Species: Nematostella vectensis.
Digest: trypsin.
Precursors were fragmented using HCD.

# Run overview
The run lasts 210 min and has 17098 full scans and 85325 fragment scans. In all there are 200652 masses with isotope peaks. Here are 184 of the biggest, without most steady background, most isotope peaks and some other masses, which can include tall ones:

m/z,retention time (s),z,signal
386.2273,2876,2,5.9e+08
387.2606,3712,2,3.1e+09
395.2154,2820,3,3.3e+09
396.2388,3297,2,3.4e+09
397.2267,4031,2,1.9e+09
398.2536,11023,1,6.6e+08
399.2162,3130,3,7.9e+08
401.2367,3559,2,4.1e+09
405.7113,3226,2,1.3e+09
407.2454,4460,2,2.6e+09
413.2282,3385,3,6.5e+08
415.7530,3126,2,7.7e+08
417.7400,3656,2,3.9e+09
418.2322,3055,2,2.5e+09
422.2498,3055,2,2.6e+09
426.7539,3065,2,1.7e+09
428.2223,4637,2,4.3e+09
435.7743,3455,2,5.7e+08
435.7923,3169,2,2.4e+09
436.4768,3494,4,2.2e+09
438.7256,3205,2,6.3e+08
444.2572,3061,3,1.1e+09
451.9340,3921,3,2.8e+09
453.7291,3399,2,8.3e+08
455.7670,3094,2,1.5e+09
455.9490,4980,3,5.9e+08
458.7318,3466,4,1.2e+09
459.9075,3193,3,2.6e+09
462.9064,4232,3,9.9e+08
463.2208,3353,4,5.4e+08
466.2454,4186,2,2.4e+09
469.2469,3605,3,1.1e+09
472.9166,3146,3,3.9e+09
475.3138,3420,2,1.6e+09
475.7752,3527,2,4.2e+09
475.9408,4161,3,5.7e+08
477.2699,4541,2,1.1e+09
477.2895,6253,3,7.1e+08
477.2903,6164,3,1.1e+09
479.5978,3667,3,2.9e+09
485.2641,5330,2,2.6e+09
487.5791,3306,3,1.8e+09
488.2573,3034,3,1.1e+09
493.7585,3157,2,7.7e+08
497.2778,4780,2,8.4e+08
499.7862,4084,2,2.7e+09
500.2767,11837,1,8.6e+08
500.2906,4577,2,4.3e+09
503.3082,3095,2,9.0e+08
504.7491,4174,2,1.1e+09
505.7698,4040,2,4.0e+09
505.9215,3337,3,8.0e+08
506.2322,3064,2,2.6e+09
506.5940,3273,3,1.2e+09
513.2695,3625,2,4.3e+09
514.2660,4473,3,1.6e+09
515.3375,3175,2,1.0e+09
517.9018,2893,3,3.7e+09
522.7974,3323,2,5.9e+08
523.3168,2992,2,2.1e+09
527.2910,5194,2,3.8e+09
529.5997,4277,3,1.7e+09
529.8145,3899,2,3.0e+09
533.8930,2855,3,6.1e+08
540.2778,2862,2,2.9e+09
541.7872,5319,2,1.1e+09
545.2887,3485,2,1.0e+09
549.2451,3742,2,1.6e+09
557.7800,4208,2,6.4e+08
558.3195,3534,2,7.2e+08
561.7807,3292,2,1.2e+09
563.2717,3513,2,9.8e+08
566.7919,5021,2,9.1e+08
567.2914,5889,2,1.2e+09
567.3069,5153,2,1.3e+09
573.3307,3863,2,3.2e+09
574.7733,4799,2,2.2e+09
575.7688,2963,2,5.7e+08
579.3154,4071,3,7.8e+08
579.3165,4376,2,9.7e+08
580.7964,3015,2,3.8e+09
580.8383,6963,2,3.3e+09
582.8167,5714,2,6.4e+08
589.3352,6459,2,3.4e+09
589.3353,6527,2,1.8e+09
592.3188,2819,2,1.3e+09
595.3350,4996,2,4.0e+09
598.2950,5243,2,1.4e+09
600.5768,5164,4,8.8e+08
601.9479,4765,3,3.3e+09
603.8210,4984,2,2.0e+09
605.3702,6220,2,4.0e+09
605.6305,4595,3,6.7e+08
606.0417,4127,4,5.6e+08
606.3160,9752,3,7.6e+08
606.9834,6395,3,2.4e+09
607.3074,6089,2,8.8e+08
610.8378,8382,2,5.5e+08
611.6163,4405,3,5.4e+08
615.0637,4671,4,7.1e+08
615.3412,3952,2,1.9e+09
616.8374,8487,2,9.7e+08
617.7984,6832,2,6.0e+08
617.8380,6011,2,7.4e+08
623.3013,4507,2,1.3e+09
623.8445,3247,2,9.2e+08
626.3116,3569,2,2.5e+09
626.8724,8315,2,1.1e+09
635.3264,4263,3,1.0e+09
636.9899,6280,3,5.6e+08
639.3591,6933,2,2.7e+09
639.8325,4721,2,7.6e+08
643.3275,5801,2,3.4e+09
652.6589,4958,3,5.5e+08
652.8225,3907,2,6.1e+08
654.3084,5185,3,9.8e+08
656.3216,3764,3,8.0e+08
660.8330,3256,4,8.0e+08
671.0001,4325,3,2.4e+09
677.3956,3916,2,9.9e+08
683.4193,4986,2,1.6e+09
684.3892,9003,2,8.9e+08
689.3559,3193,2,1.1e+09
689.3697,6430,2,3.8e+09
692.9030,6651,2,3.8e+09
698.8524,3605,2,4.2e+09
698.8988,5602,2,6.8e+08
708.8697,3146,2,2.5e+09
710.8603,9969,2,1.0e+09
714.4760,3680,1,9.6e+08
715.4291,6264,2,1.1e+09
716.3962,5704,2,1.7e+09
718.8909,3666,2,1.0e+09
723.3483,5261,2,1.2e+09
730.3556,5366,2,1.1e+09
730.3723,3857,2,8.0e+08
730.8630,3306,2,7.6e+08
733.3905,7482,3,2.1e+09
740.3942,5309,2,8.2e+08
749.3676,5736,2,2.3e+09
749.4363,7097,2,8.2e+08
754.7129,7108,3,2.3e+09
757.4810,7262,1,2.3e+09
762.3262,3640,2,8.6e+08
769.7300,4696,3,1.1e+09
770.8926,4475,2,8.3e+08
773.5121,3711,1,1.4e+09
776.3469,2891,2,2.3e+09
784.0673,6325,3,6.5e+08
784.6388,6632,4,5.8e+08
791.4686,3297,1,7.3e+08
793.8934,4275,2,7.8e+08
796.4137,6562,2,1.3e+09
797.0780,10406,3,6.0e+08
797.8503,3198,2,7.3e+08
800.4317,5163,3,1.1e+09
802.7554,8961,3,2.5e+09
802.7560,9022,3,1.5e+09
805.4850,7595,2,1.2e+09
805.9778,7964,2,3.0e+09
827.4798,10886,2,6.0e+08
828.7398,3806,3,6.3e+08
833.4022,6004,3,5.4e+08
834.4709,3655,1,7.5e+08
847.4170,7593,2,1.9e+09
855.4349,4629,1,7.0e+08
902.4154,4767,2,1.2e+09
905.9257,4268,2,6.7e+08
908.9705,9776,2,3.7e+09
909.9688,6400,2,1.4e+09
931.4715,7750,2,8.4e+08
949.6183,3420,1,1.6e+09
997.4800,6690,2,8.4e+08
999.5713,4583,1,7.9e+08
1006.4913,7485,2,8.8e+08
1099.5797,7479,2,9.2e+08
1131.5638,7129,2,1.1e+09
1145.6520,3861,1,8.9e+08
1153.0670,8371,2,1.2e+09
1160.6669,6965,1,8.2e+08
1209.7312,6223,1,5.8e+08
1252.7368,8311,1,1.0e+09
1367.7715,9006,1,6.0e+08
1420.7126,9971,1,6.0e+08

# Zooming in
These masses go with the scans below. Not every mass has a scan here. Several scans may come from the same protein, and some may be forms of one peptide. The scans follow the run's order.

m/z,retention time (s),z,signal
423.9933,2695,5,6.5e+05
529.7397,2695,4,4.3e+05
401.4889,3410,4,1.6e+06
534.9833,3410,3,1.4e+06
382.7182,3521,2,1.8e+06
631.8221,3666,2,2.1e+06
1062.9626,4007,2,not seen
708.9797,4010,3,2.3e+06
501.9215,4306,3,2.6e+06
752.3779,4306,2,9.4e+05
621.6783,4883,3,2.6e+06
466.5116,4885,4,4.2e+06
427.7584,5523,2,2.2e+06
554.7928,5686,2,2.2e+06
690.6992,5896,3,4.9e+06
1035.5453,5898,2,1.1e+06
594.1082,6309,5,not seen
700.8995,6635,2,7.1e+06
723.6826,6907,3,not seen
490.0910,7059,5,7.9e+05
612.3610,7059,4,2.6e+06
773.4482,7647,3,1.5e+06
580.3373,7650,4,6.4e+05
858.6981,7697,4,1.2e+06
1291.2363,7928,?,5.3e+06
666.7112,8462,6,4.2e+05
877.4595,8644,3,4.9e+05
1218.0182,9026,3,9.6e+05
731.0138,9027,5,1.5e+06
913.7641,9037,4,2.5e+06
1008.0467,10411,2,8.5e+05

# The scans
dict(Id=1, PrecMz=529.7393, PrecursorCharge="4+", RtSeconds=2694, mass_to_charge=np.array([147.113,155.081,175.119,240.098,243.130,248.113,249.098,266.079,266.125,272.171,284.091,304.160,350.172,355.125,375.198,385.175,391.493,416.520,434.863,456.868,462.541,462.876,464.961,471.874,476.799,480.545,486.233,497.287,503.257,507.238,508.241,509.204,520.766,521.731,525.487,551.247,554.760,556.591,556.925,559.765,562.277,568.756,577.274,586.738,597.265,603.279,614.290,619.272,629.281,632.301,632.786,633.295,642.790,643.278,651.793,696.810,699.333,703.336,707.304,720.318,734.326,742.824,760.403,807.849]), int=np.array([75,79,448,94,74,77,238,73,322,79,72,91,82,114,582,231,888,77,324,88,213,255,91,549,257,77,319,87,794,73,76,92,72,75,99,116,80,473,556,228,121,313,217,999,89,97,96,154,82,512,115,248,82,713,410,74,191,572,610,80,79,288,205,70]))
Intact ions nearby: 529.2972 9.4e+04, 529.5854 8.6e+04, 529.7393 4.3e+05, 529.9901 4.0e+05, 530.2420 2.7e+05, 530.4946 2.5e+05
Marked peaks:
175.12: y1
304.16: y2
375.20: y3
503.26: y4
632.30: y5
703.34: y6
266.13: b2
586.74: b9²⁺
391.49: b9³⁺
643.28: b10²⁺
707.30: b11²⁺
471.87: b11³⁺
742.82: b12²⁺
486.23: y4-NH3
614.29: y5-H2O
248.11: b2-H2O
249.10: b2-NH3
385.18: b3-H2O
525.49: prec-NH3⁴⁺
ID: HQHMHDRDDLQAEQAER, 99%

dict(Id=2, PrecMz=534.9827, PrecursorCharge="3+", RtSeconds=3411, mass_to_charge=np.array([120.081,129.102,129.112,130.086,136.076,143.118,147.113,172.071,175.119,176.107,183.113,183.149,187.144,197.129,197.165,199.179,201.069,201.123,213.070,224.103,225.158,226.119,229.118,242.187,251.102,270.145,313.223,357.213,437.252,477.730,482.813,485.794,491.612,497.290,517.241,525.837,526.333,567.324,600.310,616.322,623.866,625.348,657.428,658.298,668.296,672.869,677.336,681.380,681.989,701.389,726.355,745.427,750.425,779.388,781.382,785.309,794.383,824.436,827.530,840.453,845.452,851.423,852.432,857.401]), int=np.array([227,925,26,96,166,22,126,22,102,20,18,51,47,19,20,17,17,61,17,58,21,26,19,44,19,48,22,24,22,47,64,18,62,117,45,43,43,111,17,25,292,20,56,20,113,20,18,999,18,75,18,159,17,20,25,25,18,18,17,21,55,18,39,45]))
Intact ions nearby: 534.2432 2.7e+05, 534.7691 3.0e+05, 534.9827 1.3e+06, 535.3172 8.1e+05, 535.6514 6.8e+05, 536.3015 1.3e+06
Marked peaks:
175.12: y1
701.39: y6
485.79: y8²⁺
567.32: y9²⁺
623.87: y10²⁺
681.38: y11²⁺
745.43: y12²⁺
497.29: y12³⁺
242.19: b2
357.21: b3
672.87: y11-NH3²⁺
225.16: b2-NH3
183.11: int. SI-H2O
201.12: int. SI
229.12: int. DL
129.11: Imm-R
136.08: Imm-Y
ID: LKDLYIRPSITQR, 99%

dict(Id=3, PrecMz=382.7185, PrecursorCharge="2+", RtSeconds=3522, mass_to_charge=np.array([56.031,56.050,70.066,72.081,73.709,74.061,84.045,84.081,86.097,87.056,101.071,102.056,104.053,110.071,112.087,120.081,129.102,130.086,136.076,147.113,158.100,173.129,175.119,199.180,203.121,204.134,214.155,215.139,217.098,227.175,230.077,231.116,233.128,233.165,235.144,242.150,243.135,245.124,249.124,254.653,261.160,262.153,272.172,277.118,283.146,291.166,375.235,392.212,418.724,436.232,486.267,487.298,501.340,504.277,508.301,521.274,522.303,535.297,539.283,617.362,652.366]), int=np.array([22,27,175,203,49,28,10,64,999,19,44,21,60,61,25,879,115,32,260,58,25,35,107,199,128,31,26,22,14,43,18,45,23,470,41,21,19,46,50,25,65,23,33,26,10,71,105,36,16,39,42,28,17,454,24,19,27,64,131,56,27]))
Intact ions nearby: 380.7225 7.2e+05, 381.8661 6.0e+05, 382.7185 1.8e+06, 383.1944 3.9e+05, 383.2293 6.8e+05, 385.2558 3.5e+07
Marked peaks:
147.11: y1
204.13: y2
261.16: b2
504.28: b4
129.10: y1-H2O
130.09: y1-NH3
486.27: b4-H2O
233.17: a2
84.08: Imm-K-NH3
86.10: Imm-L/I
120.08: Imm-F
ID: LFDKGGK, 25%

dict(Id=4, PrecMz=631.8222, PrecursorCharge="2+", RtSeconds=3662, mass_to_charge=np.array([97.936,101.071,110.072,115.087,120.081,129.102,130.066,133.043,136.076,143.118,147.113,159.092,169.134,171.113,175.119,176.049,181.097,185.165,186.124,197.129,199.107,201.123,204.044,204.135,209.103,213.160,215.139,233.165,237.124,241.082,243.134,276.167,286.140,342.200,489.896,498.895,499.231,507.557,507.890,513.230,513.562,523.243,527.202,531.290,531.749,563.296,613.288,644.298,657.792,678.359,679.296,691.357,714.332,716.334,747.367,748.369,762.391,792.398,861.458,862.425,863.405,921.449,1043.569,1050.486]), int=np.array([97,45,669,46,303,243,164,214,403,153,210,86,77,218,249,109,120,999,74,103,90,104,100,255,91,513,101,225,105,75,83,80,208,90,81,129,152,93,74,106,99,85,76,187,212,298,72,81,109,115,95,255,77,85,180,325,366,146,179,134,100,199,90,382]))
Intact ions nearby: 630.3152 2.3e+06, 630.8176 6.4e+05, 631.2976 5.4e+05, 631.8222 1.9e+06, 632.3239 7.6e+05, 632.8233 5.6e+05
Marked peaks:
147.11: y1
204.14: y2
792.40: y8
921.45: y9
1050.49: y10
213.16: b2
342.20: b3
716.33: b6
129.10: y1-H2O
186.12: y2-H2O
185.17: a2
ID: LVEEMNASGKGK, 85%

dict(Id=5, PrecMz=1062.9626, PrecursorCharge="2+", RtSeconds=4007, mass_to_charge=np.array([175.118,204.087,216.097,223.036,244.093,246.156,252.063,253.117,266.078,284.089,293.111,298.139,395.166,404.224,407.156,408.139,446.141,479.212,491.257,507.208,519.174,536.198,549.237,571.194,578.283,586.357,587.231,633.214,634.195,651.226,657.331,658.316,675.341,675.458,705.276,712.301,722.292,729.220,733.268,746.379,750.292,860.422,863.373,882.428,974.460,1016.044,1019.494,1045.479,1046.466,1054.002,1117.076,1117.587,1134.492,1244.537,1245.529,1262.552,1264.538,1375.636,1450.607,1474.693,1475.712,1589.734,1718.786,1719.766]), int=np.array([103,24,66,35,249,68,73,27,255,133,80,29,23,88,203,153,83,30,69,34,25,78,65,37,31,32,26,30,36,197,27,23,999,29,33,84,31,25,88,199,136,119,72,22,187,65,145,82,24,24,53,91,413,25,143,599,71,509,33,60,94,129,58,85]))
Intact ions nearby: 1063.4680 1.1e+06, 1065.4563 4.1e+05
Marked peaks:
175.12: y1
246.16: y2
404.22: y4
491.26: y5
578.28: y6
675.34: y7
746.38: y8
860.42: y9
974.46: y10
1134.49: y11
1262.55: y12
1375.64: y13
1474.69: y14
1589.73: y15
1718.79: y16
244.09: b2
407.16: b3
536.20: b4
651.23: b5
750.29: b6
863.37: b7
657.33: y7-H2O
658.32: y7-NH3
1244.54: y12-H2O
1245.53: y12-NH3
519.17: b4-NH3
633.21: b5-H2O
634.20: b5-NH3
733.27: b6-NH3
216.10: a2
293.11: int. EY
408.14: int. YED
507.21: int. YEDV
ID: NEYEDVIQC[+57.0215]NNAPSSGTAR, 99%

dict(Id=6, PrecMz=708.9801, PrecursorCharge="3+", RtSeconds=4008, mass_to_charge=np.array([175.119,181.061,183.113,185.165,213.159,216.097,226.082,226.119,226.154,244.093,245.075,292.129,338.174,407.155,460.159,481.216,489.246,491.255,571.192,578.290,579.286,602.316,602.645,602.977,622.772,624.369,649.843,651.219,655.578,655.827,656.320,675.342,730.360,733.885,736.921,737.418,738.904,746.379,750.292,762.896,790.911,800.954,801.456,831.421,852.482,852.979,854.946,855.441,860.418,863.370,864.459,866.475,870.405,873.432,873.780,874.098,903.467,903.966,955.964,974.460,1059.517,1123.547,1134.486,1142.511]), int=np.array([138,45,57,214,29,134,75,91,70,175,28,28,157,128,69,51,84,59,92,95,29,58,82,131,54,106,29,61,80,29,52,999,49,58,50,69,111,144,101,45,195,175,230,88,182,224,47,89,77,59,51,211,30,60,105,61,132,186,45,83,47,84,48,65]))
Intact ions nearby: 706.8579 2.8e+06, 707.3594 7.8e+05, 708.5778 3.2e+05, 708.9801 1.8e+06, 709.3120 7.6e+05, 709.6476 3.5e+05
Same neutral mass as scan 5, at another charge and at about the same time. Recurring here: scan 5's y1, y5, y6, y7, y8, y9, y10 and y11.
Marked peaks:
175.12: y1
491.26: y5
578.29: y6
675.34: y7
338.17: y7²⁺
746.38: y8
860.42: y9
974.46: y10
1134.49: y11
244.09: b2
407.16: b3
651.22: b5
750.29: b6
863.37: b7
622.77: y12-H2O²⁺
226.08: b2-H2O
216.10: a2
460.16: int. C[+57.0215]NNA
ID: NEYEDVIQC[+57.0215]NNAPSSGTAR, 99%

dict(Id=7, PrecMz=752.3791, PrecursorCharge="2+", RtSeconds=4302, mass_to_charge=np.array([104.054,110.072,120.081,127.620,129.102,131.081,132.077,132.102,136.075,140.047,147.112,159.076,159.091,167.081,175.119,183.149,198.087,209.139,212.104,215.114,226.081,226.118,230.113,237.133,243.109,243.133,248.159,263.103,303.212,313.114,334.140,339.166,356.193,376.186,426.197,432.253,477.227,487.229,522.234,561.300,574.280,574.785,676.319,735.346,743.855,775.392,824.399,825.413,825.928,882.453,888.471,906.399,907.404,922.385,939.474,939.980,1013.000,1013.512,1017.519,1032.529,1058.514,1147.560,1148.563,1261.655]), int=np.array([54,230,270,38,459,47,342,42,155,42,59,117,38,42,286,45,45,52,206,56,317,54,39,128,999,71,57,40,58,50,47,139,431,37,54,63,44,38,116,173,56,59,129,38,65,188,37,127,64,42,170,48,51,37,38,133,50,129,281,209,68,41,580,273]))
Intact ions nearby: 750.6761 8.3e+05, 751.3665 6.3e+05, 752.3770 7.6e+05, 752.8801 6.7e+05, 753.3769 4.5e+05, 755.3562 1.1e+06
Marked peaks:
175.12: y1
303.21: y2
432.25: y3
561.30: y4
676.32: y5
775.39: y6
888.47: y7
1017.52: y8
1148.56: y9
574.79: y9²⁺
1261.66: y10
243.11: b2
356.19: b3
487.23: b4
226.08: b2-NH3
339.17: b3-NH3
215.11: a2
743.86: prec-NH3²⁺
243.13: int. EI
104.05: Imm-M
ID: NQIMEIVDEEKR, 99%

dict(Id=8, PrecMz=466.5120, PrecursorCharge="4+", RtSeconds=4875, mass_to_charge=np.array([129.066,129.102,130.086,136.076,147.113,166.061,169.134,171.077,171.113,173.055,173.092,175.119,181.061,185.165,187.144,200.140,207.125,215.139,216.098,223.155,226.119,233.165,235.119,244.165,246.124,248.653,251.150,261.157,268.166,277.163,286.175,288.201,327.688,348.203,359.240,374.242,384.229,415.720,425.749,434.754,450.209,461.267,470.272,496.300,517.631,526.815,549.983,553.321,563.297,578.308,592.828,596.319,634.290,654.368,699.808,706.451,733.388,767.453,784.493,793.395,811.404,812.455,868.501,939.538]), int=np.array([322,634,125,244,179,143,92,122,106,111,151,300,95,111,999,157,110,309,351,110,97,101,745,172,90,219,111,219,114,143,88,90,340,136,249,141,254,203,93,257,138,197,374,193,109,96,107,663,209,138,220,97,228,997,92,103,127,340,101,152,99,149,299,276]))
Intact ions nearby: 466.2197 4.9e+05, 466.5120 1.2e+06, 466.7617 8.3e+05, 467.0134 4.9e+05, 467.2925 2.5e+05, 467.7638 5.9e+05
Marked peaks:
175.12: y1
288.20: y2
359.24: y3
496.30: y4
248.65: y4²⁺
553.32: y5
277.16: y5²⁺
654.37: y6
327.69: y6²⁺
767.45: y7
384.23: y7²⁺
868.50: y8
434.75: y8²⁺
939.54: y9
470.27: y9²⁺
526.82: y10²⁺
517.63: y14³⁺
549.98: y15³⁺
216.10: b2
450.21: b4
563.30: b5
811.40: b7
425.75: y8-H2O²⁺
461.27: y9-H2O²⁺
793.40: b7-H2O
173.09: int. AT
187.14: int. TI-CO
207.13: int. PH-CO
215.14: int. TI
223.16: int. HI-CO
235.12: int. PH
251.15: int. HI
268.17: int. TIA-H2O
286.18: int. TIA
348.20: int. PHI
596.32: int. PHIFT
ID: TNPHIFTIATLTGHAIR, 99%

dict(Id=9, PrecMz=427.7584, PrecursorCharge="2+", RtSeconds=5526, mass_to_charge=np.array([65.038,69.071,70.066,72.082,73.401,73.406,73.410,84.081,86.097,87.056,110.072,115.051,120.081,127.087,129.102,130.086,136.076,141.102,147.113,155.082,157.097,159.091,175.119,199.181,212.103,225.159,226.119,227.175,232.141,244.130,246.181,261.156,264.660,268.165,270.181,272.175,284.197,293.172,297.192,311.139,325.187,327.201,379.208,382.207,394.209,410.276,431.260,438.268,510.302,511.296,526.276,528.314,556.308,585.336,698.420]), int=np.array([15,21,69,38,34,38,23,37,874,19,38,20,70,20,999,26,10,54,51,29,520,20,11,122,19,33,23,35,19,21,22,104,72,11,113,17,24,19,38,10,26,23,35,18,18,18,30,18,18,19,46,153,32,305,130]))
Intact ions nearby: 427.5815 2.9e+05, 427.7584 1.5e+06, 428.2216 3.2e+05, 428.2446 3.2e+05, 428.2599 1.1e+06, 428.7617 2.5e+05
Marked peaks:
147.11: y1
115.05: b1
212.10: b2
325.19: b3
438.27: b4
129.10: y1-H2O
130.09: y1-NH3
87.06: a1
297.19: a3
410.28: a4
70.07: Imm-P
84.08: Imm-K-NH3
86.10: Imm-L/I
ID: [+43.0058]-APILAAQK, 40%

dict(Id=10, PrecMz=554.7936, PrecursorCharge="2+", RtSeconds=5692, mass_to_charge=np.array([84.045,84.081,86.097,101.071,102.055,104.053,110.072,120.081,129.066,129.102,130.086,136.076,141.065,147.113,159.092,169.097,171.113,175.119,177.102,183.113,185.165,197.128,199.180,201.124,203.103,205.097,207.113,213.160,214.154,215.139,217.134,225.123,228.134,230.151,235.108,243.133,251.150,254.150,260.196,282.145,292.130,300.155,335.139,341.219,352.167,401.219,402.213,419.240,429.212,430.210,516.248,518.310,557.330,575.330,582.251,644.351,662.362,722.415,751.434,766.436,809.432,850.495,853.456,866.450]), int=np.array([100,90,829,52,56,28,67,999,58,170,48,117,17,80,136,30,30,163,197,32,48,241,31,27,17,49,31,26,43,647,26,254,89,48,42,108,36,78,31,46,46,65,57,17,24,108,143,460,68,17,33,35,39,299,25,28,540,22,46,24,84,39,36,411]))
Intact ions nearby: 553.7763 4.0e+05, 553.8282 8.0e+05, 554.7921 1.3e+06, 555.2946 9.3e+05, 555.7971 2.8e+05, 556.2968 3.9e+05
Marked peaks:
175.12: y1
419.24: y3
518.31: y4
575.33: y5
662.36: y6
809.43: y7
866.45: y8
243.13: b2
300.16: b3
402.21: y3-NH3
644.35: y6-H2O
225.12: b2-H2O
282.15: b3-H2O
429.21: b4-H2O
516.25: b5-H2O
102.06: a1
215.14: a2
171.11: int. LG
177.10: int. GF-CO
197.13: int. VP
205.10: int. GF
207.11: int. FS-CO
235.11: int. FS
254.15: int. GVP
292.13: int. GFS
401.22: int. GVPF
84.05: Imm-E-H2O
86.10: Imm-L/I
120.08: Imm-F
ID: ELGFSGVPFR, 99%

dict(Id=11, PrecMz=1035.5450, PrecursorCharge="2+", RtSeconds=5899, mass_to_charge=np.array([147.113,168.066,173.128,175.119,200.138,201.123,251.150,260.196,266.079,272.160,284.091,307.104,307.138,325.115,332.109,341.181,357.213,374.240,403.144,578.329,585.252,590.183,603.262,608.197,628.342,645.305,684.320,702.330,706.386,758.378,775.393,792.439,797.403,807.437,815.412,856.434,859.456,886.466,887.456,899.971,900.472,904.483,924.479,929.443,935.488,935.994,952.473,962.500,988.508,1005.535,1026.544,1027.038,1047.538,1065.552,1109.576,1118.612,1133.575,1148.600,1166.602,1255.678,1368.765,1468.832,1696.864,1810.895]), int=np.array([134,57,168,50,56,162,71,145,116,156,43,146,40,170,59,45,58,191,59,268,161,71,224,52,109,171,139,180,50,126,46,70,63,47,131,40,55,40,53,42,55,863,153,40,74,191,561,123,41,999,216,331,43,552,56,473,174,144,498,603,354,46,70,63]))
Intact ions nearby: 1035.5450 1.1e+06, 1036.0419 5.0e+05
Marked peaks:
147.11: y1
260.20: y2
374.24: y3
578.33: y5
706.39: y6
807.44: y7
904.48: y8
1005.54: y9
1118.61: y10
1255.68: y11
628.34: y11²⁺
1368.77: y12
899.97: y16²⁺
935.49: y17²⁺
201.12: b2
272.16: b3
603.26: b6
702.33: b7
815.41: b8
952.47: b9
1065.55: b10
1166.60: b11
775.39: b15²⁺
1696.86: b16
1810.90: b17
962.50: b18²⁺
357.21: y3-NH3
887.46: y8-NH3
988.51: y9-NH3
341.18: b4-H2O
585.25: b6-H2O
684.32: b7-H2O
797.40: b8-H2O
1047.54: b10-H2O
1148.60: b11-H2O
173.13: a2
924.48: a9
1026.54: prec-H2O²⁺
1027.04: prec-NH3²⁺
251.15: int. LH
332.11: int. SED
403.14: int. ASED
900.47: y16²⁺ M+1
ID: SLASEDVLHITPTQGFNIK, 99%

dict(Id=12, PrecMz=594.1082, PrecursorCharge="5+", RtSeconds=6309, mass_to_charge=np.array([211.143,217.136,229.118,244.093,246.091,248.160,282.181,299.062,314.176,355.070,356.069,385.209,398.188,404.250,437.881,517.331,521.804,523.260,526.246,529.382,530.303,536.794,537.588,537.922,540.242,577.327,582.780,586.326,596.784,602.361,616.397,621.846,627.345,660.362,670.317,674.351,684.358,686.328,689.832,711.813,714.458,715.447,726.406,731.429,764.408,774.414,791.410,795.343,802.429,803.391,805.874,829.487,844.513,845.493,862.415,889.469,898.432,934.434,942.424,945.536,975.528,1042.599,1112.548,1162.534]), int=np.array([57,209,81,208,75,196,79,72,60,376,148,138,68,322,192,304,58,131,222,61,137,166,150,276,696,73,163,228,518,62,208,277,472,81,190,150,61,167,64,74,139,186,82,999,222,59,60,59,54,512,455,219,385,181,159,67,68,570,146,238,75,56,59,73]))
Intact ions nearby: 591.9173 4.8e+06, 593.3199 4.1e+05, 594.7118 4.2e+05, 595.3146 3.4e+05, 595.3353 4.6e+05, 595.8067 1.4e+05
Marked peaks:
529.38: y4
714.46: y6
829.49: y7
1042.60: y9
521.80: y9²⁺
586.33: y10²⁺
621.85: y11²⁺
764.41: y14²⁺
795.34: b7
942.42: b8
540.24: b9²⁺
596.78: b10²⁺
398.19: b10³⁺
670.32: b11²⁺
805.87: b14²⁺
537.59: b14³⁺
862.42: b15²⁺
577.33: y10-H2O²⁺
385.21: int. VGDL
537.92: b14³⁺ M+1
ID: RGDTNNHFHIFVGDLAENVDNALLRK selected as M+1, 99%

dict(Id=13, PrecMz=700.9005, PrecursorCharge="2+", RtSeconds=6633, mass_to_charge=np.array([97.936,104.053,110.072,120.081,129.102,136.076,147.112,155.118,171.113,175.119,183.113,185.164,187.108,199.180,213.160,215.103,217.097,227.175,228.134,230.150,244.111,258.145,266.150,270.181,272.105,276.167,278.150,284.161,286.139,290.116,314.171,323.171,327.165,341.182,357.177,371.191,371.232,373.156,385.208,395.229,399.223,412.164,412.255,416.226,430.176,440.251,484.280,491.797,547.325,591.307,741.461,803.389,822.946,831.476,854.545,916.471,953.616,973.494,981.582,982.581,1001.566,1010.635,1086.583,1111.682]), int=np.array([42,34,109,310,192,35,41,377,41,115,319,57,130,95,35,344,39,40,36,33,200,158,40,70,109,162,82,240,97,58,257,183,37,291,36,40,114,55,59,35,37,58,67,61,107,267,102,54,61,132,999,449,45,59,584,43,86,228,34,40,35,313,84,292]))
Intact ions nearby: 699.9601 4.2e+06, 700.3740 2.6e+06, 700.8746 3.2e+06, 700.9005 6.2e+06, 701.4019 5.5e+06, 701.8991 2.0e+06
Marked peaks:
147.11: y1
547.33: y5
831.48: y8
1001.57: y10
286.14: b3
399.22: b4
129.10: y1-H2O
258.15: a3
120.08: Imm-F
ID: DGILAVAVNPGFVK selected as M+1, 30%

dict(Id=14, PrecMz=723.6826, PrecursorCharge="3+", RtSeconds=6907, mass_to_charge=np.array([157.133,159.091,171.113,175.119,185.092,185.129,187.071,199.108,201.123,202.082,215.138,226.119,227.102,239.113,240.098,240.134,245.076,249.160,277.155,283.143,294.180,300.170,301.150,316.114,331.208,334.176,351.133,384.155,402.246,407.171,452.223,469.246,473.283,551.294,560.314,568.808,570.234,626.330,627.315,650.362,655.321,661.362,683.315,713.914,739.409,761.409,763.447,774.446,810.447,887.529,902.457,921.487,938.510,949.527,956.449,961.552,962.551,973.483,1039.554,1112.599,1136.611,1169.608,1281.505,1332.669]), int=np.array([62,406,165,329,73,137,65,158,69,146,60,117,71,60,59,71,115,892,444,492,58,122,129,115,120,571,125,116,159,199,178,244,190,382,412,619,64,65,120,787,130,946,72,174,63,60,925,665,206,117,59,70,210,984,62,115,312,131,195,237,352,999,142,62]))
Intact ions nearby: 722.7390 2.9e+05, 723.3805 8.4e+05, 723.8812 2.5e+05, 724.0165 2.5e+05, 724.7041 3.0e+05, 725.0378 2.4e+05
Marked peaks:
175.12: y1
331.21: y3
402.25: y4
473.28: y5
560.31: y6
661.36: y7
774.45: y8
887.53: y9
202.08: b2
301.15: b3
1281.51: b12
283.14: b3-H2O
316.11: int. ADE
334.18: int. YVA
ID: NSVGADC[+57.0215]YVADEIITSAAGVR selected as M+1, 99%

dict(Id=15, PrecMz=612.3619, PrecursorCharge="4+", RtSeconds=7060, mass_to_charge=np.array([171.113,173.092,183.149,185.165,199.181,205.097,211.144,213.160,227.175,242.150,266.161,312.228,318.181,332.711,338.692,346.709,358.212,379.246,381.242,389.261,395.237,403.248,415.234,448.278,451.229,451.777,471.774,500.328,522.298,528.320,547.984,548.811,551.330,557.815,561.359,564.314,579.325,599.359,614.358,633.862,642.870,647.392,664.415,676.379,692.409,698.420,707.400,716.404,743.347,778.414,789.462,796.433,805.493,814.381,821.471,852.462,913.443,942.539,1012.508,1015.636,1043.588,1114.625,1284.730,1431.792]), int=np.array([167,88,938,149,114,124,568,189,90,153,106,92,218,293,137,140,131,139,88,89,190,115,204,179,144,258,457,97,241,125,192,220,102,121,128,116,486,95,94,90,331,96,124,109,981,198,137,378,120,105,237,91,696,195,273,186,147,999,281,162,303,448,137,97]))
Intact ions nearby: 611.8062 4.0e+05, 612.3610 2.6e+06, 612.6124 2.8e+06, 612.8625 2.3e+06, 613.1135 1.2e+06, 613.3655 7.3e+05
Marked peaks:
448.28: y4
561.36: y5
698.42: y6
942.54: y8
471.77: y8²⁺
1043.59: y9
522.30: y9²⁺
1114.63: y10
557.82: y10²⁺
614.36: y11²⁺
1284.73: y12
642.87: y12²⁺
1431.79: y13
716.40: y13²⁺
821.47: y15²⁺
547.98: y15³⁺
266.16: b2
579.33: b5
692.41: b6
346.71: b6²⁺
805.49: b7
403.25: b7²⁺
451.78: b8²⁺
1015.64: b9
548.81: y10-H2O²⁺
633.86: y12-H2O²⁺
707.40: y13-H2O²⁺
551.33: a5
664.42: a6
171.11: int. GI
173.09: int. AT
183.15: int. LP-CO
199.18: int. II-CO
205.10: int. FG
211.14: int. LP
227.18: int. II
242.15: int. GIA
318.18: int. LFG
358.21: int. PLF
415.23: int. PLFG
451.23: int. HEAI
528.32: int. PLFGI
599.36: int. PLFGIA
ID: KHEAIILPLFGIATPFHISTIK, 99%

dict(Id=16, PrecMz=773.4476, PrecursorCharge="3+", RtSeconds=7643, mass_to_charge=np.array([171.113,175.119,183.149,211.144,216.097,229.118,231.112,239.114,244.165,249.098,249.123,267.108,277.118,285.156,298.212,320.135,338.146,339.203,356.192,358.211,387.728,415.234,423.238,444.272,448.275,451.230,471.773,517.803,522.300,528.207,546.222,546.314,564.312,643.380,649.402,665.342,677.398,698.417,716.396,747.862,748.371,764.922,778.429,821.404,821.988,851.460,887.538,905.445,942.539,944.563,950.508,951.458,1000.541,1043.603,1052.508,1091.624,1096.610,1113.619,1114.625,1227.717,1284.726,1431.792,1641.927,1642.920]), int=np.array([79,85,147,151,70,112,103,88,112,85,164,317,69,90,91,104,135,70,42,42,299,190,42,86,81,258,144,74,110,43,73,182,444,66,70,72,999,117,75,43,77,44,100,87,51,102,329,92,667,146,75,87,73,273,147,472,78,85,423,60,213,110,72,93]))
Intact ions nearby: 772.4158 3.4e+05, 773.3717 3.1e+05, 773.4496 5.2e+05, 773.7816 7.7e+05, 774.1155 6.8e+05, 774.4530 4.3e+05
Against scan 15, the neutral mass is about 128.10 Da lighter. Shared peaks include that scan's y6, y8, y8²⁺, y9²⁺, y10, y12, y13 and y13²⁺. Shifted by that mass, divided by the ion's charge: scan 15's b5 to 451.23 (b4 here), b6 to 564.31 (b5 here), b7 to 677.40 (b6 here), b7²⁺ to 339.20 (b6²⁺ here), b8²⁺ to 387.73 (b7²⁺ here).
Marked peaks:
448.28: y4
698.42: y6
942.54: y8
471.77: y8²⁺
522.30: y9²⁺
1114.63: y10
1227.72: y11
1284.73: y12
1431.79: y13
716.40: y13²⁺
1641.93: y15
267.11: b2
338.15: b3
451.23: b4
564.31: b5
677.40: b6
339.20: b6²⁺
387.73: b7²⁺
887.54: b8
444.27: b8²⁺
517.80: b9²⁺
1091.62: b10
546.31: b10²⁺
1096.61: y10-H2O
249.10: b2-H2O
320.14: b3-H2O
239.11: a2
649.40: a6
171.11: int. GI
183.15: int. LP-CO
211.14: int. LP
298.21: int. AII
358.21: int. PLF
415.23: int. PLFG
1642.92: y15 M+1
ID: HEAIILPLFGIATPFHISTIK, 99%

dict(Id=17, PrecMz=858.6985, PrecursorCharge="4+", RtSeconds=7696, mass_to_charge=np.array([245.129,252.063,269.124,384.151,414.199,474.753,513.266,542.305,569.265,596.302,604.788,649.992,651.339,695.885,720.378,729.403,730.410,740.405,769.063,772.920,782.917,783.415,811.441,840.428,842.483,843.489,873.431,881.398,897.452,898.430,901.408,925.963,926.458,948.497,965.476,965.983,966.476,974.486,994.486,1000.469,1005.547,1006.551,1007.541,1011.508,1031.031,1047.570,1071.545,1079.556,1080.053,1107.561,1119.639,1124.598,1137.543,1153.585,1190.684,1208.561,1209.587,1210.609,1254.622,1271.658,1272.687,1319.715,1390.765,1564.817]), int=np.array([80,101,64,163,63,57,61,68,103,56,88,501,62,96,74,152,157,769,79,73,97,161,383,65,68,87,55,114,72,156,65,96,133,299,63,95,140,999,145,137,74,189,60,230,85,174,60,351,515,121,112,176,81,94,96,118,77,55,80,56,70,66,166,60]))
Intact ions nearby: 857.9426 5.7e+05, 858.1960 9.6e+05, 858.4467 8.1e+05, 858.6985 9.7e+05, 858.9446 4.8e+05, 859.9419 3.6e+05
Marked peaks:
542.31: y5
740.41: y7
811.44: y8
948.50: y9
474.75: y9²⁺
1047.57: y10
1390.77: y13
695.89: y13²⁺
1564.82: y15
782.92: y15²⁺
840.43: y16²⁺
897.45: y17²⁺
925.96: y18²⁺
974.49: y19²⁺
649.99: y19³⁺
1031.03: y20²⁺
1079.56: y21²⁺
769.06: y22³⁺
414.20: b4
513.27: b5
898.43: b9
1011.51: b10
1124.60: b11
1271.66: b12
965.48: y19-H2O²⁺
965.98: y19-NH3²⁺
881.40: b9-NH3
994.49: b10-NH3
1107.56: b11-NH3
245.13: int. FP
269.12: int. PGN
384.15: int. PGND
783.42: y15²⁺ M+1
926.46: y18²⁺ M+1
966.48: y19-NH3²⁺ M+1
1080.05: y21²⁺ M+1
ID: LDNAVGNDVLLFPLPGNDSSPFVVHAPTGPVNR selected as M+3, 99%

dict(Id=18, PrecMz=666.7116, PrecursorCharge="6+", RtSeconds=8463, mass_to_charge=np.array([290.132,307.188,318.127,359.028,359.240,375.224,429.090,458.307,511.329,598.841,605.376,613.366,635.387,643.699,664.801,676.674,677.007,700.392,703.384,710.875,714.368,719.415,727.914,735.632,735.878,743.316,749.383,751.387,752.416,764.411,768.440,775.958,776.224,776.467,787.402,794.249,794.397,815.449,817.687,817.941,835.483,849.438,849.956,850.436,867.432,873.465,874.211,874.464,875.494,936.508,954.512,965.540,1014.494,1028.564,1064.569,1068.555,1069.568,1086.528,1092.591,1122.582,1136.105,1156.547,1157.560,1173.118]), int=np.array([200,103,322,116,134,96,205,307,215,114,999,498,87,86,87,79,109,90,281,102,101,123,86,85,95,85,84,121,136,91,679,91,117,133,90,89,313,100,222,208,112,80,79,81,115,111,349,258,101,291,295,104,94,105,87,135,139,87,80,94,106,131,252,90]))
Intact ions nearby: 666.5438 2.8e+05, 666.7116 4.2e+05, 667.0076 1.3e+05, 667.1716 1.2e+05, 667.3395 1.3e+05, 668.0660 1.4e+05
Marked peaks:
613.37: y5
307.19: y5²⁺
875.49: y7
598.84: y10²⁺
719.42: y13²⁺
775.96: y14²⁺
511.33: b10²⁺
643.70: b19³⁺
1092.59: b21-H2O²⁺
ID: AGSKRPLLVVPPGAHFTEAWSAAVLGALHALYVPIEVR selected as M+2, 60%

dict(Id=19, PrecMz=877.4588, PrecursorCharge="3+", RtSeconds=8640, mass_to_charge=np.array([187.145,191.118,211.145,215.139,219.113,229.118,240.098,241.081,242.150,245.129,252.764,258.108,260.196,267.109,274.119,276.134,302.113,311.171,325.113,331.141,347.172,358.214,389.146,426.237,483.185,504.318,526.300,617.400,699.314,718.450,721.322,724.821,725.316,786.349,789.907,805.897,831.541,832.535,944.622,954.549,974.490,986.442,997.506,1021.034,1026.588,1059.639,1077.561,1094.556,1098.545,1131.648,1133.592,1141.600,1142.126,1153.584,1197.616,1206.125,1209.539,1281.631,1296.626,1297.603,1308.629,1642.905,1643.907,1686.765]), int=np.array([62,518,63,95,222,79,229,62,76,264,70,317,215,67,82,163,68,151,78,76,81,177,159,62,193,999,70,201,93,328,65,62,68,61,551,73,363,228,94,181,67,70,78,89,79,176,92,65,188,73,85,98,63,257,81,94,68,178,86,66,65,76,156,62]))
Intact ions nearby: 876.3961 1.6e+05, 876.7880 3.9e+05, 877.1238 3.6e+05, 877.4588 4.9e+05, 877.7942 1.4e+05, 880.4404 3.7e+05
Marked peaks:
260.20: y2
504.32: y4
617.40: y5
718.45: y6
831.54: y7
944.62: y8
1059.64: y9
1643.91: y14
1021.03: y17²⁺
1077.56: y18²⁺
1206.13: y20²⁺
219.11: b2
347.17: b3
986.44: b8
1297.60: b11
1133.59: y19-NH3²⁺
1197.62: y20-NH3²⁺
191.12: a2
187.15: int. LT-CO
211.15: int. LP
215.14: int. LT
229.12: int. DI
240.10: int. QE-H2O
245.13: int. PF
258.11: int. QE
267.11: int. EH
274.12: int. SW
276.13: int. FQ
302.11: int. WD
358.21: int. LPF
389.15: int. SWD
ID: AFQELMEHPN[+0.9840]VSWDILTLPFIK selected as M+1, 60%; else AFQELMEHPNVSWDILTLPFIK selected as M+2, 30%

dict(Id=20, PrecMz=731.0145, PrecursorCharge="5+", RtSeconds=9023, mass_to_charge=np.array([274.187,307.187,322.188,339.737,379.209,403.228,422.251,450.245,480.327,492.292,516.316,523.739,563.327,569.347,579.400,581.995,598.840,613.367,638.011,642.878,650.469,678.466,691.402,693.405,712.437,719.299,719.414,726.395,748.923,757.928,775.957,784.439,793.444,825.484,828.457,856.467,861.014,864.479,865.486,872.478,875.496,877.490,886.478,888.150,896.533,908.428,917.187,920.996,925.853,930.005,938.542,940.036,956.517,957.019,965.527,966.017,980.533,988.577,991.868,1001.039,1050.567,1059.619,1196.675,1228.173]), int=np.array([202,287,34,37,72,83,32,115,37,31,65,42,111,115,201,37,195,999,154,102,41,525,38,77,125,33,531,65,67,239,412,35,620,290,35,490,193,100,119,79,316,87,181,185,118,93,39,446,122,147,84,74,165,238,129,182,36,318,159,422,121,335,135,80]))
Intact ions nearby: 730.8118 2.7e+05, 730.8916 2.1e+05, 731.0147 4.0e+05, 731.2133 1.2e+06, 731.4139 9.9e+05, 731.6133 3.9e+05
Marked peaks:
274.19: y2
403.23: y3
516.32: y4
613.37: y5
307.19: y5²⁺
712.44: y6
875.50: y7
988.58: y8
1059.62: y9
1196.68: y10
598.84: y10²⁺
719.41: y13²⁺
775.96: y14²⁺
825.48: y15²⁺
861.01: y16²⁺
896.53: y17²⁺
940.04: y18²⁺
480.33: b4
579.40: b5
678.47: b6
339.74: b6²⁺
569.35: b11²⁺
642.88: b12²⁺
693.41: b13²⁺
757.93: b14²⁺
793.44: b15²⁺
886.48: b16²⁺
930.01: b17²⁺
965.53: b18²⁺
1001.04: b19²⁺
1050.57: b20²⁺
864.48: b25³⁺
888.15: b26³⁺
925.85: b27³⁺
748.92: b14-H2O²⁺
784.44: b15-H2O²⁺
877.49: b16-H2O²⁺
921.00: b17-H2O²⁺
956.52: b18-H2O²⁺
957.02: b18-NH3²⁺
650.47: a6
322.19: int. ALH
379.21: int. GALH
ID: RPLLVVPPGAHFTEAWSAAVLGALHALYVPIEVR selected as M+1, 99%

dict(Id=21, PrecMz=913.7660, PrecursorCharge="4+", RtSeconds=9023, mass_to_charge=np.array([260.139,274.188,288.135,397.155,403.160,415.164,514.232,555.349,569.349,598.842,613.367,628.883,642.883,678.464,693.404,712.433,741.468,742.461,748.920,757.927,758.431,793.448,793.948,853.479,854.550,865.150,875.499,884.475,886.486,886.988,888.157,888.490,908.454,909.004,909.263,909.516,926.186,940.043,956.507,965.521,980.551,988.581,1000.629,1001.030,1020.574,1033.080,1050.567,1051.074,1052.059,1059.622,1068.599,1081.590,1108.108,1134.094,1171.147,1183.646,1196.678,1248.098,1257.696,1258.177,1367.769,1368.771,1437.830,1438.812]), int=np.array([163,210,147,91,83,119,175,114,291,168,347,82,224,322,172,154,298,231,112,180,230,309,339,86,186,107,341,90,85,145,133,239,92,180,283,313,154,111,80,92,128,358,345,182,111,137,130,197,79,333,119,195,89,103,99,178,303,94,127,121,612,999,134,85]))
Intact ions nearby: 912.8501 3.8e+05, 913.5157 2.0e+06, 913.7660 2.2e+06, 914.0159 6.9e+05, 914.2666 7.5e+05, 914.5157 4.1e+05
Marked peaks:
274.19: y2
613.37: y5
712.43: y6
875.50: y7
988.58: y8
1059.62: y9
1196.68: y10
598.84: y10²⁺
1437.83: y13
940.04: y18²⁺
1033.08: y19²⁺
1068.60: y20²⁺
1183.65: y22²⁺
678.46: b6
1000.63: b10
569.35: b11²⁺
642.88: b12²⁺
693.40: b13²⁺
757.93: b14²⁺
793.45: b15²⁺
886.49: b16²⁺
965.52: b18²⁺
1001.03: b19²⁺
1050.57: b20²⁺
1171.15: b23²⁺
888.16: b26³⁺
1368.77: b13-NH3
748.92: b14-H2O²⁺
956.51: b18-H2O²⁺
909.00: prec-NH3⁴⁺
758.43: b14²⁺ M+1
793.95: b15²⁺ M+1
886.99: b16²⁺ M+1
888.49: b26³⁺ M+1
909.26: prec-NH3⁴⁺ M+1
909.52: prec-NH3⁴⁺ M+2
1051.07: b20²⁺ M+1
ID: RPLLVVPPGAHFTEAWSAAVLGALHALYVPIEVR selected as M+2, 99%

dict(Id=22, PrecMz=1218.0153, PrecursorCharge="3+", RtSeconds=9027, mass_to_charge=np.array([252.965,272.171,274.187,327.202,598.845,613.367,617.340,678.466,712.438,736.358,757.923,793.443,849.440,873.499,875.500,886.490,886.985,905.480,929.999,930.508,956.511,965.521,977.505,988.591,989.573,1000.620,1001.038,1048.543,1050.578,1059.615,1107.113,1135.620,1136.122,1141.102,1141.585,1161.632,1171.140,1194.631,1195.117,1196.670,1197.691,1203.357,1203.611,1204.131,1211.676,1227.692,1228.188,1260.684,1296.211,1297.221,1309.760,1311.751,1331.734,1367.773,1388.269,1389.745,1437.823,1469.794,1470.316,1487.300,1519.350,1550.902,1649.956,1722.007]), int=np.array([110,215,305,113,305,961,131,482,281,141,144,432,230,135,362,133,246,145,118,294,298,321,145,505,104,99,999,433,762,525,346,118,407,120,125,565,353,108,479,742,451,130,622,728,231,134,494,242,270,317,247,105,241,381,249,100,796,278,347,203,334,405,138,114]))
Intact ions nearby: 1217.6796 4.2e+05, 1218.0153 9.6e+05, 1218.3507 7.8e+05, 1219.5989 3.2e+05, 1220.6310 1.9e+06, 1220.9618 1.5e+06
Marked peaks:
274.19: y2
613.37: y5
712.44: y6
875.50: y7
988.59: y8
1059.62: y9
1196.67: y10
598.85: y10²⁺
1309.76: y11
1437.82: y13
1550.90: y14
1649.96: y15
1389.75: y26²⁺
678.47: b6
1000.62: b10
757.92: b14²⁺
793.44: b15²⁺
886.49: b16²⁺
930.00: b17²⁺
965.52: b18²⁺
1001.04: b19²⁺
1050.58: b20²⁺
1107.11: b21²⁺
1135.62: b22²⁺
1171.14: b23²⁺
1227.69: b24²⁺
1296.21: b25²⁺
1331.73: b26²⁺
1388.27: b27²⁺
1469.79: b28²⁺
1519.35: b29²⁺
1367.77: b13-H2O
956.51: b18-H2O²⁺
1211.68: prec-NH3³⁺
886.99: b16²⁺ M+1
930.51: b17²⁺ M+1
1136.12: b22²⁺ M+1
1228.19: b24²⁺ M+1
ID: RPLLVVPPGAHFTEAWSAAVLGALHALYVPIEVR selected as M+2, 98%

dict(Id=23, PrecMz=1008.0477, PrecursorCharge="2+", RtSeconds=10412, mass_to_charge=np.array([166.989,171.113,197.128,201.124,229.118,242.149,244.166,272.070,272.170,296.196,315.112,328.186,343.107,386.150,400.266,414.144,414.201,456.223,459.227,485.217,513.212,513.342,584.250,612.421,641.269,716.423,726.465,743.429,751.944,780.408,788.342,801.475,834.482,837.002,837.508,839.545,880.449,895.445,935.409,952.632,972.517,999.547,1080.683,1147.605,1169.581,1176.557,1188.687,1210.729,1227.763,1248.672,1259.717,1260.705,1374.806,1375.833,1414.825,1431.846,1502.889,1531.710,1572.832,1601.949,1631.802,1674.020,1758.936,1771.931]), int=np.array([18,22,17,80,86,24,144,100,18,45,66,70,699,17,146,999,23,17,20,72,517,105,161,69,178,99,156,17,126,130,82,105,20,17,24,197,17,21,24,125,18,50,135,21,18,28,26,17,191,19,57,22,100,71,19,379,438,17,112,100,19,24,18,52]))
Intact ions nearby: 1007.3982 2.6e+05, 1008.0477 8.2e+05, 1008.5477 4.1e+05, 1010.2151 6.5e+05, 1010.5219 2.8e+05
Marked peaks:
244.17: y2
400.27: y3
513.34: y4
612.42: y5
726.47: y6
839.55: y7
952.63: y8
1080.68: y9
1227.76: y10
1374.81: y11
1431.85: y12
716.42: y12²⁺
1502.89: y13
751.94: y13²⁺
1601.95: y14
801.48: y14²⁺
837.00: y15²⁺
272.07: b3
343.11: b4
414.14: b5
513.21: b6
584.25: b7
641.27: b8
788.34: b9
935.41: b10
1176.56: b12
1771.93: b17
1210.73: y10-NH3
1414.83: y12-NH3
743.43: y13-NH3²⁺
315.11: a4
386.15: a5
485.22: a6
999.55: prec-NH3²⁺
171.11: int. AV
242.15: int. QI
837.51: y15²⁺ M+1
ID: C[+39.9949]GAAAVAGFFQILNVLRPK, 70%

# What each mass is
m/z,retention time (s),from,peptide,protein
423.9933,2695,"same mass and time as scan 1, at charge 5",HQHMHDRDDLQAEQAER,FACT complex subunit (A7SV15)
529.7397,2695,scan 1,HQHMHDRDDLQAEQAER,FACT complex subunit (A7SV15)
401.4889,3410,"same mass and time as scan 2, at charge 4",LKDLYIRPSITQR,FACT complex subunit (A7SV15)
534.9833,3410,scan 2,LKDLYIRPSITQR,FACT complex subunit (A7SV15)
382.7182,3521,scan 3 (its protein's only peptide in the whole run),LFDKGGK (only a guess),"ELMO domain-containing protein (A7SLG8), if the peptide is right (rests on one peptide)"
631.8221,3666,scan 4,LVEEMNASGKGK,FACT complex subunit (A7SV15)
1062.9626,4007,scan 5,NEYEDVIQC[+57.0215]NNAPSSGTAR,Cytosol aminopeptidase domain-containing protein (A7SGM8)
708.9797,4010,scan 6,NEYEDVIQC[+57.0215]NNAPSSGTAR,Cytosol aminopeptidase domain-containing protein (A7SGM8)
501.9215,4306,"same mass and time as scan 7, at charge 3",NQIMEIVDEEKR,FACT complex subunit (A7SV15)
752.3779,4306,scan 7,NQIMEIVDEEKR,FACT complex subunit (A7SV15)
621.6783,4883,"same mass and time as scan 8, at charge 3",TNPHIFTIATLTGHAIR,Cytosol aminopeptidase domain-containing protein (A7SGM8)
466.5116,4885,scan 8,TNPHIFTIATLTGHAIR,Cytosol aminopeptidase domain-containing protein (A7SGM8)
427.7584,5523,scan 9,[+43.0058]-APILAAQK (only a guess),"Cytosol aminopeptidase domain-containing protein (A7SGM8), if the peptide is right"
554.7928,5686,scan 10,ELGFSGVPFR,FACT complex subunit (A7SV15)
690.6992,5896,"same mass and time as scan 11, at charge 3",SLASEDVLHITPTQGFNIK,ADP-ribosylation factor-like protein 3 (A7SVC4)
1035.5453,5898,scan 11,SLASEDVLHITPTQGFNIK,ADP-ribosylation factor-like protein 3 (A7SVC4)
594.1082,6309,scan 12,RGDTNNHFHIFVGDLAENVDNALLRK selected as M+1,RRM domain-containing protein (A7SUY1)
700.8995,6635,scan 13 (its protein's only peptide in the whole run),DGILAVAVNPGFVK selected as M+1 (only a guess),"C-factor (A7RI22), if the peptide is right (rests on one peptide)"
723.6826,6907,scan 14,NSVGADC[+57.0215]YVADEIITSAAGVR selected as M+1,Cytosol aminopeptidase domain-containing protein (A7SGM8)
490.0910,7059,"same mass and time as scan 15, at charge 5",KHEAIILPLFGIATPFHISTIK,FACT complex subunit (A7SV15)
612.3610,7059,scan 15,KHEAIILPLFGIATPFHISTIK,FACT complex subunit (A7SV15)
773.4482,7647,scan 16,HEAIILPLFGIATPFHISTIK,FACT complex subunit (A7SV15)
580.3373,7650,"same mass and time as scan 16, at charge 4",HEAIILPLFGIATPFHISTIK,FACT complex subunit (A7SV15)
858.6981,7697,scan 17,LDNAVGNDVLLFPLPGNDSSPFVVHAPTGPVNR selected as M+3,Cytosol aminopeptidase domain-containing protein (A7SGM8)
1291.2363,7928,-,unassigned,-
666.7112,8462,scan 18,AGSKRPLLVVPPGAHFTEAWSAAVLGALHALYVPIEVR selected as M+2 (uncertain),"Cytosol aminopeptidase domain-containing protein (A7SGM8), if the peptide is right"
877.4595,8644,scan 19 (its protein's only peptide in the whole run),AFQELMEHPN[+0.9840]VSWDILTLPFIK selected as M+1 (uncertain),ELMO domain-containing protein (A7SLG8) (rests on one peptide)
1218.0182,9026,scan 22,RPLLVVPPGAHFTEAWSAAVLGALHALYVPIEVR selected as M+2,Cytosol aminopeptidase domain-containing protein (A7SGM8)
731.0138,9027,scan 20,RPLLVVPPGAHFTEAWSAAVLGALHALYVPIEVR selected as M+1,Cytosol aminopeptidase domain-containing protein (A7SGM8)
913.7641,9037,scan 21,RPLLVVPPGAHFTEAWSAAVLGALHALYVPIEVR selected as M+2,Cytosol aminopeptidase domain-containing protein (A7SGM8)
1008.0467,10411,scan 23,C[+39.9949]GAAAVAGFFQILNVLRPK (uncertain),"Cytosol aminopeptidase domain-containing protein (A7SGM8), if the peptide is right"

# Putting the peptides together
- Scans 1, 2, 4, 7, 10, 15 and 16: 7 peptides of FACT complex subunit (NEMVEDRAFT_v1g247576, A7SV15). These scans cover residues 130-141, 209-220, 545-566, 673-685, 765-781 and 814-823 of its 1043 residues.
- Scans 5, 6, 8, 14, 17, 20, 21 and 22: 5 peptides of Cytosol aminopeptidase domain-containing protein (NEMVEDRAFT_v1g189660, A7SGM8). These scans cover residues 52-84, 110-143, 321-341, 370-386 and 438-456 of its 517 residues. Scans 9, 18 and 23 may belong here too.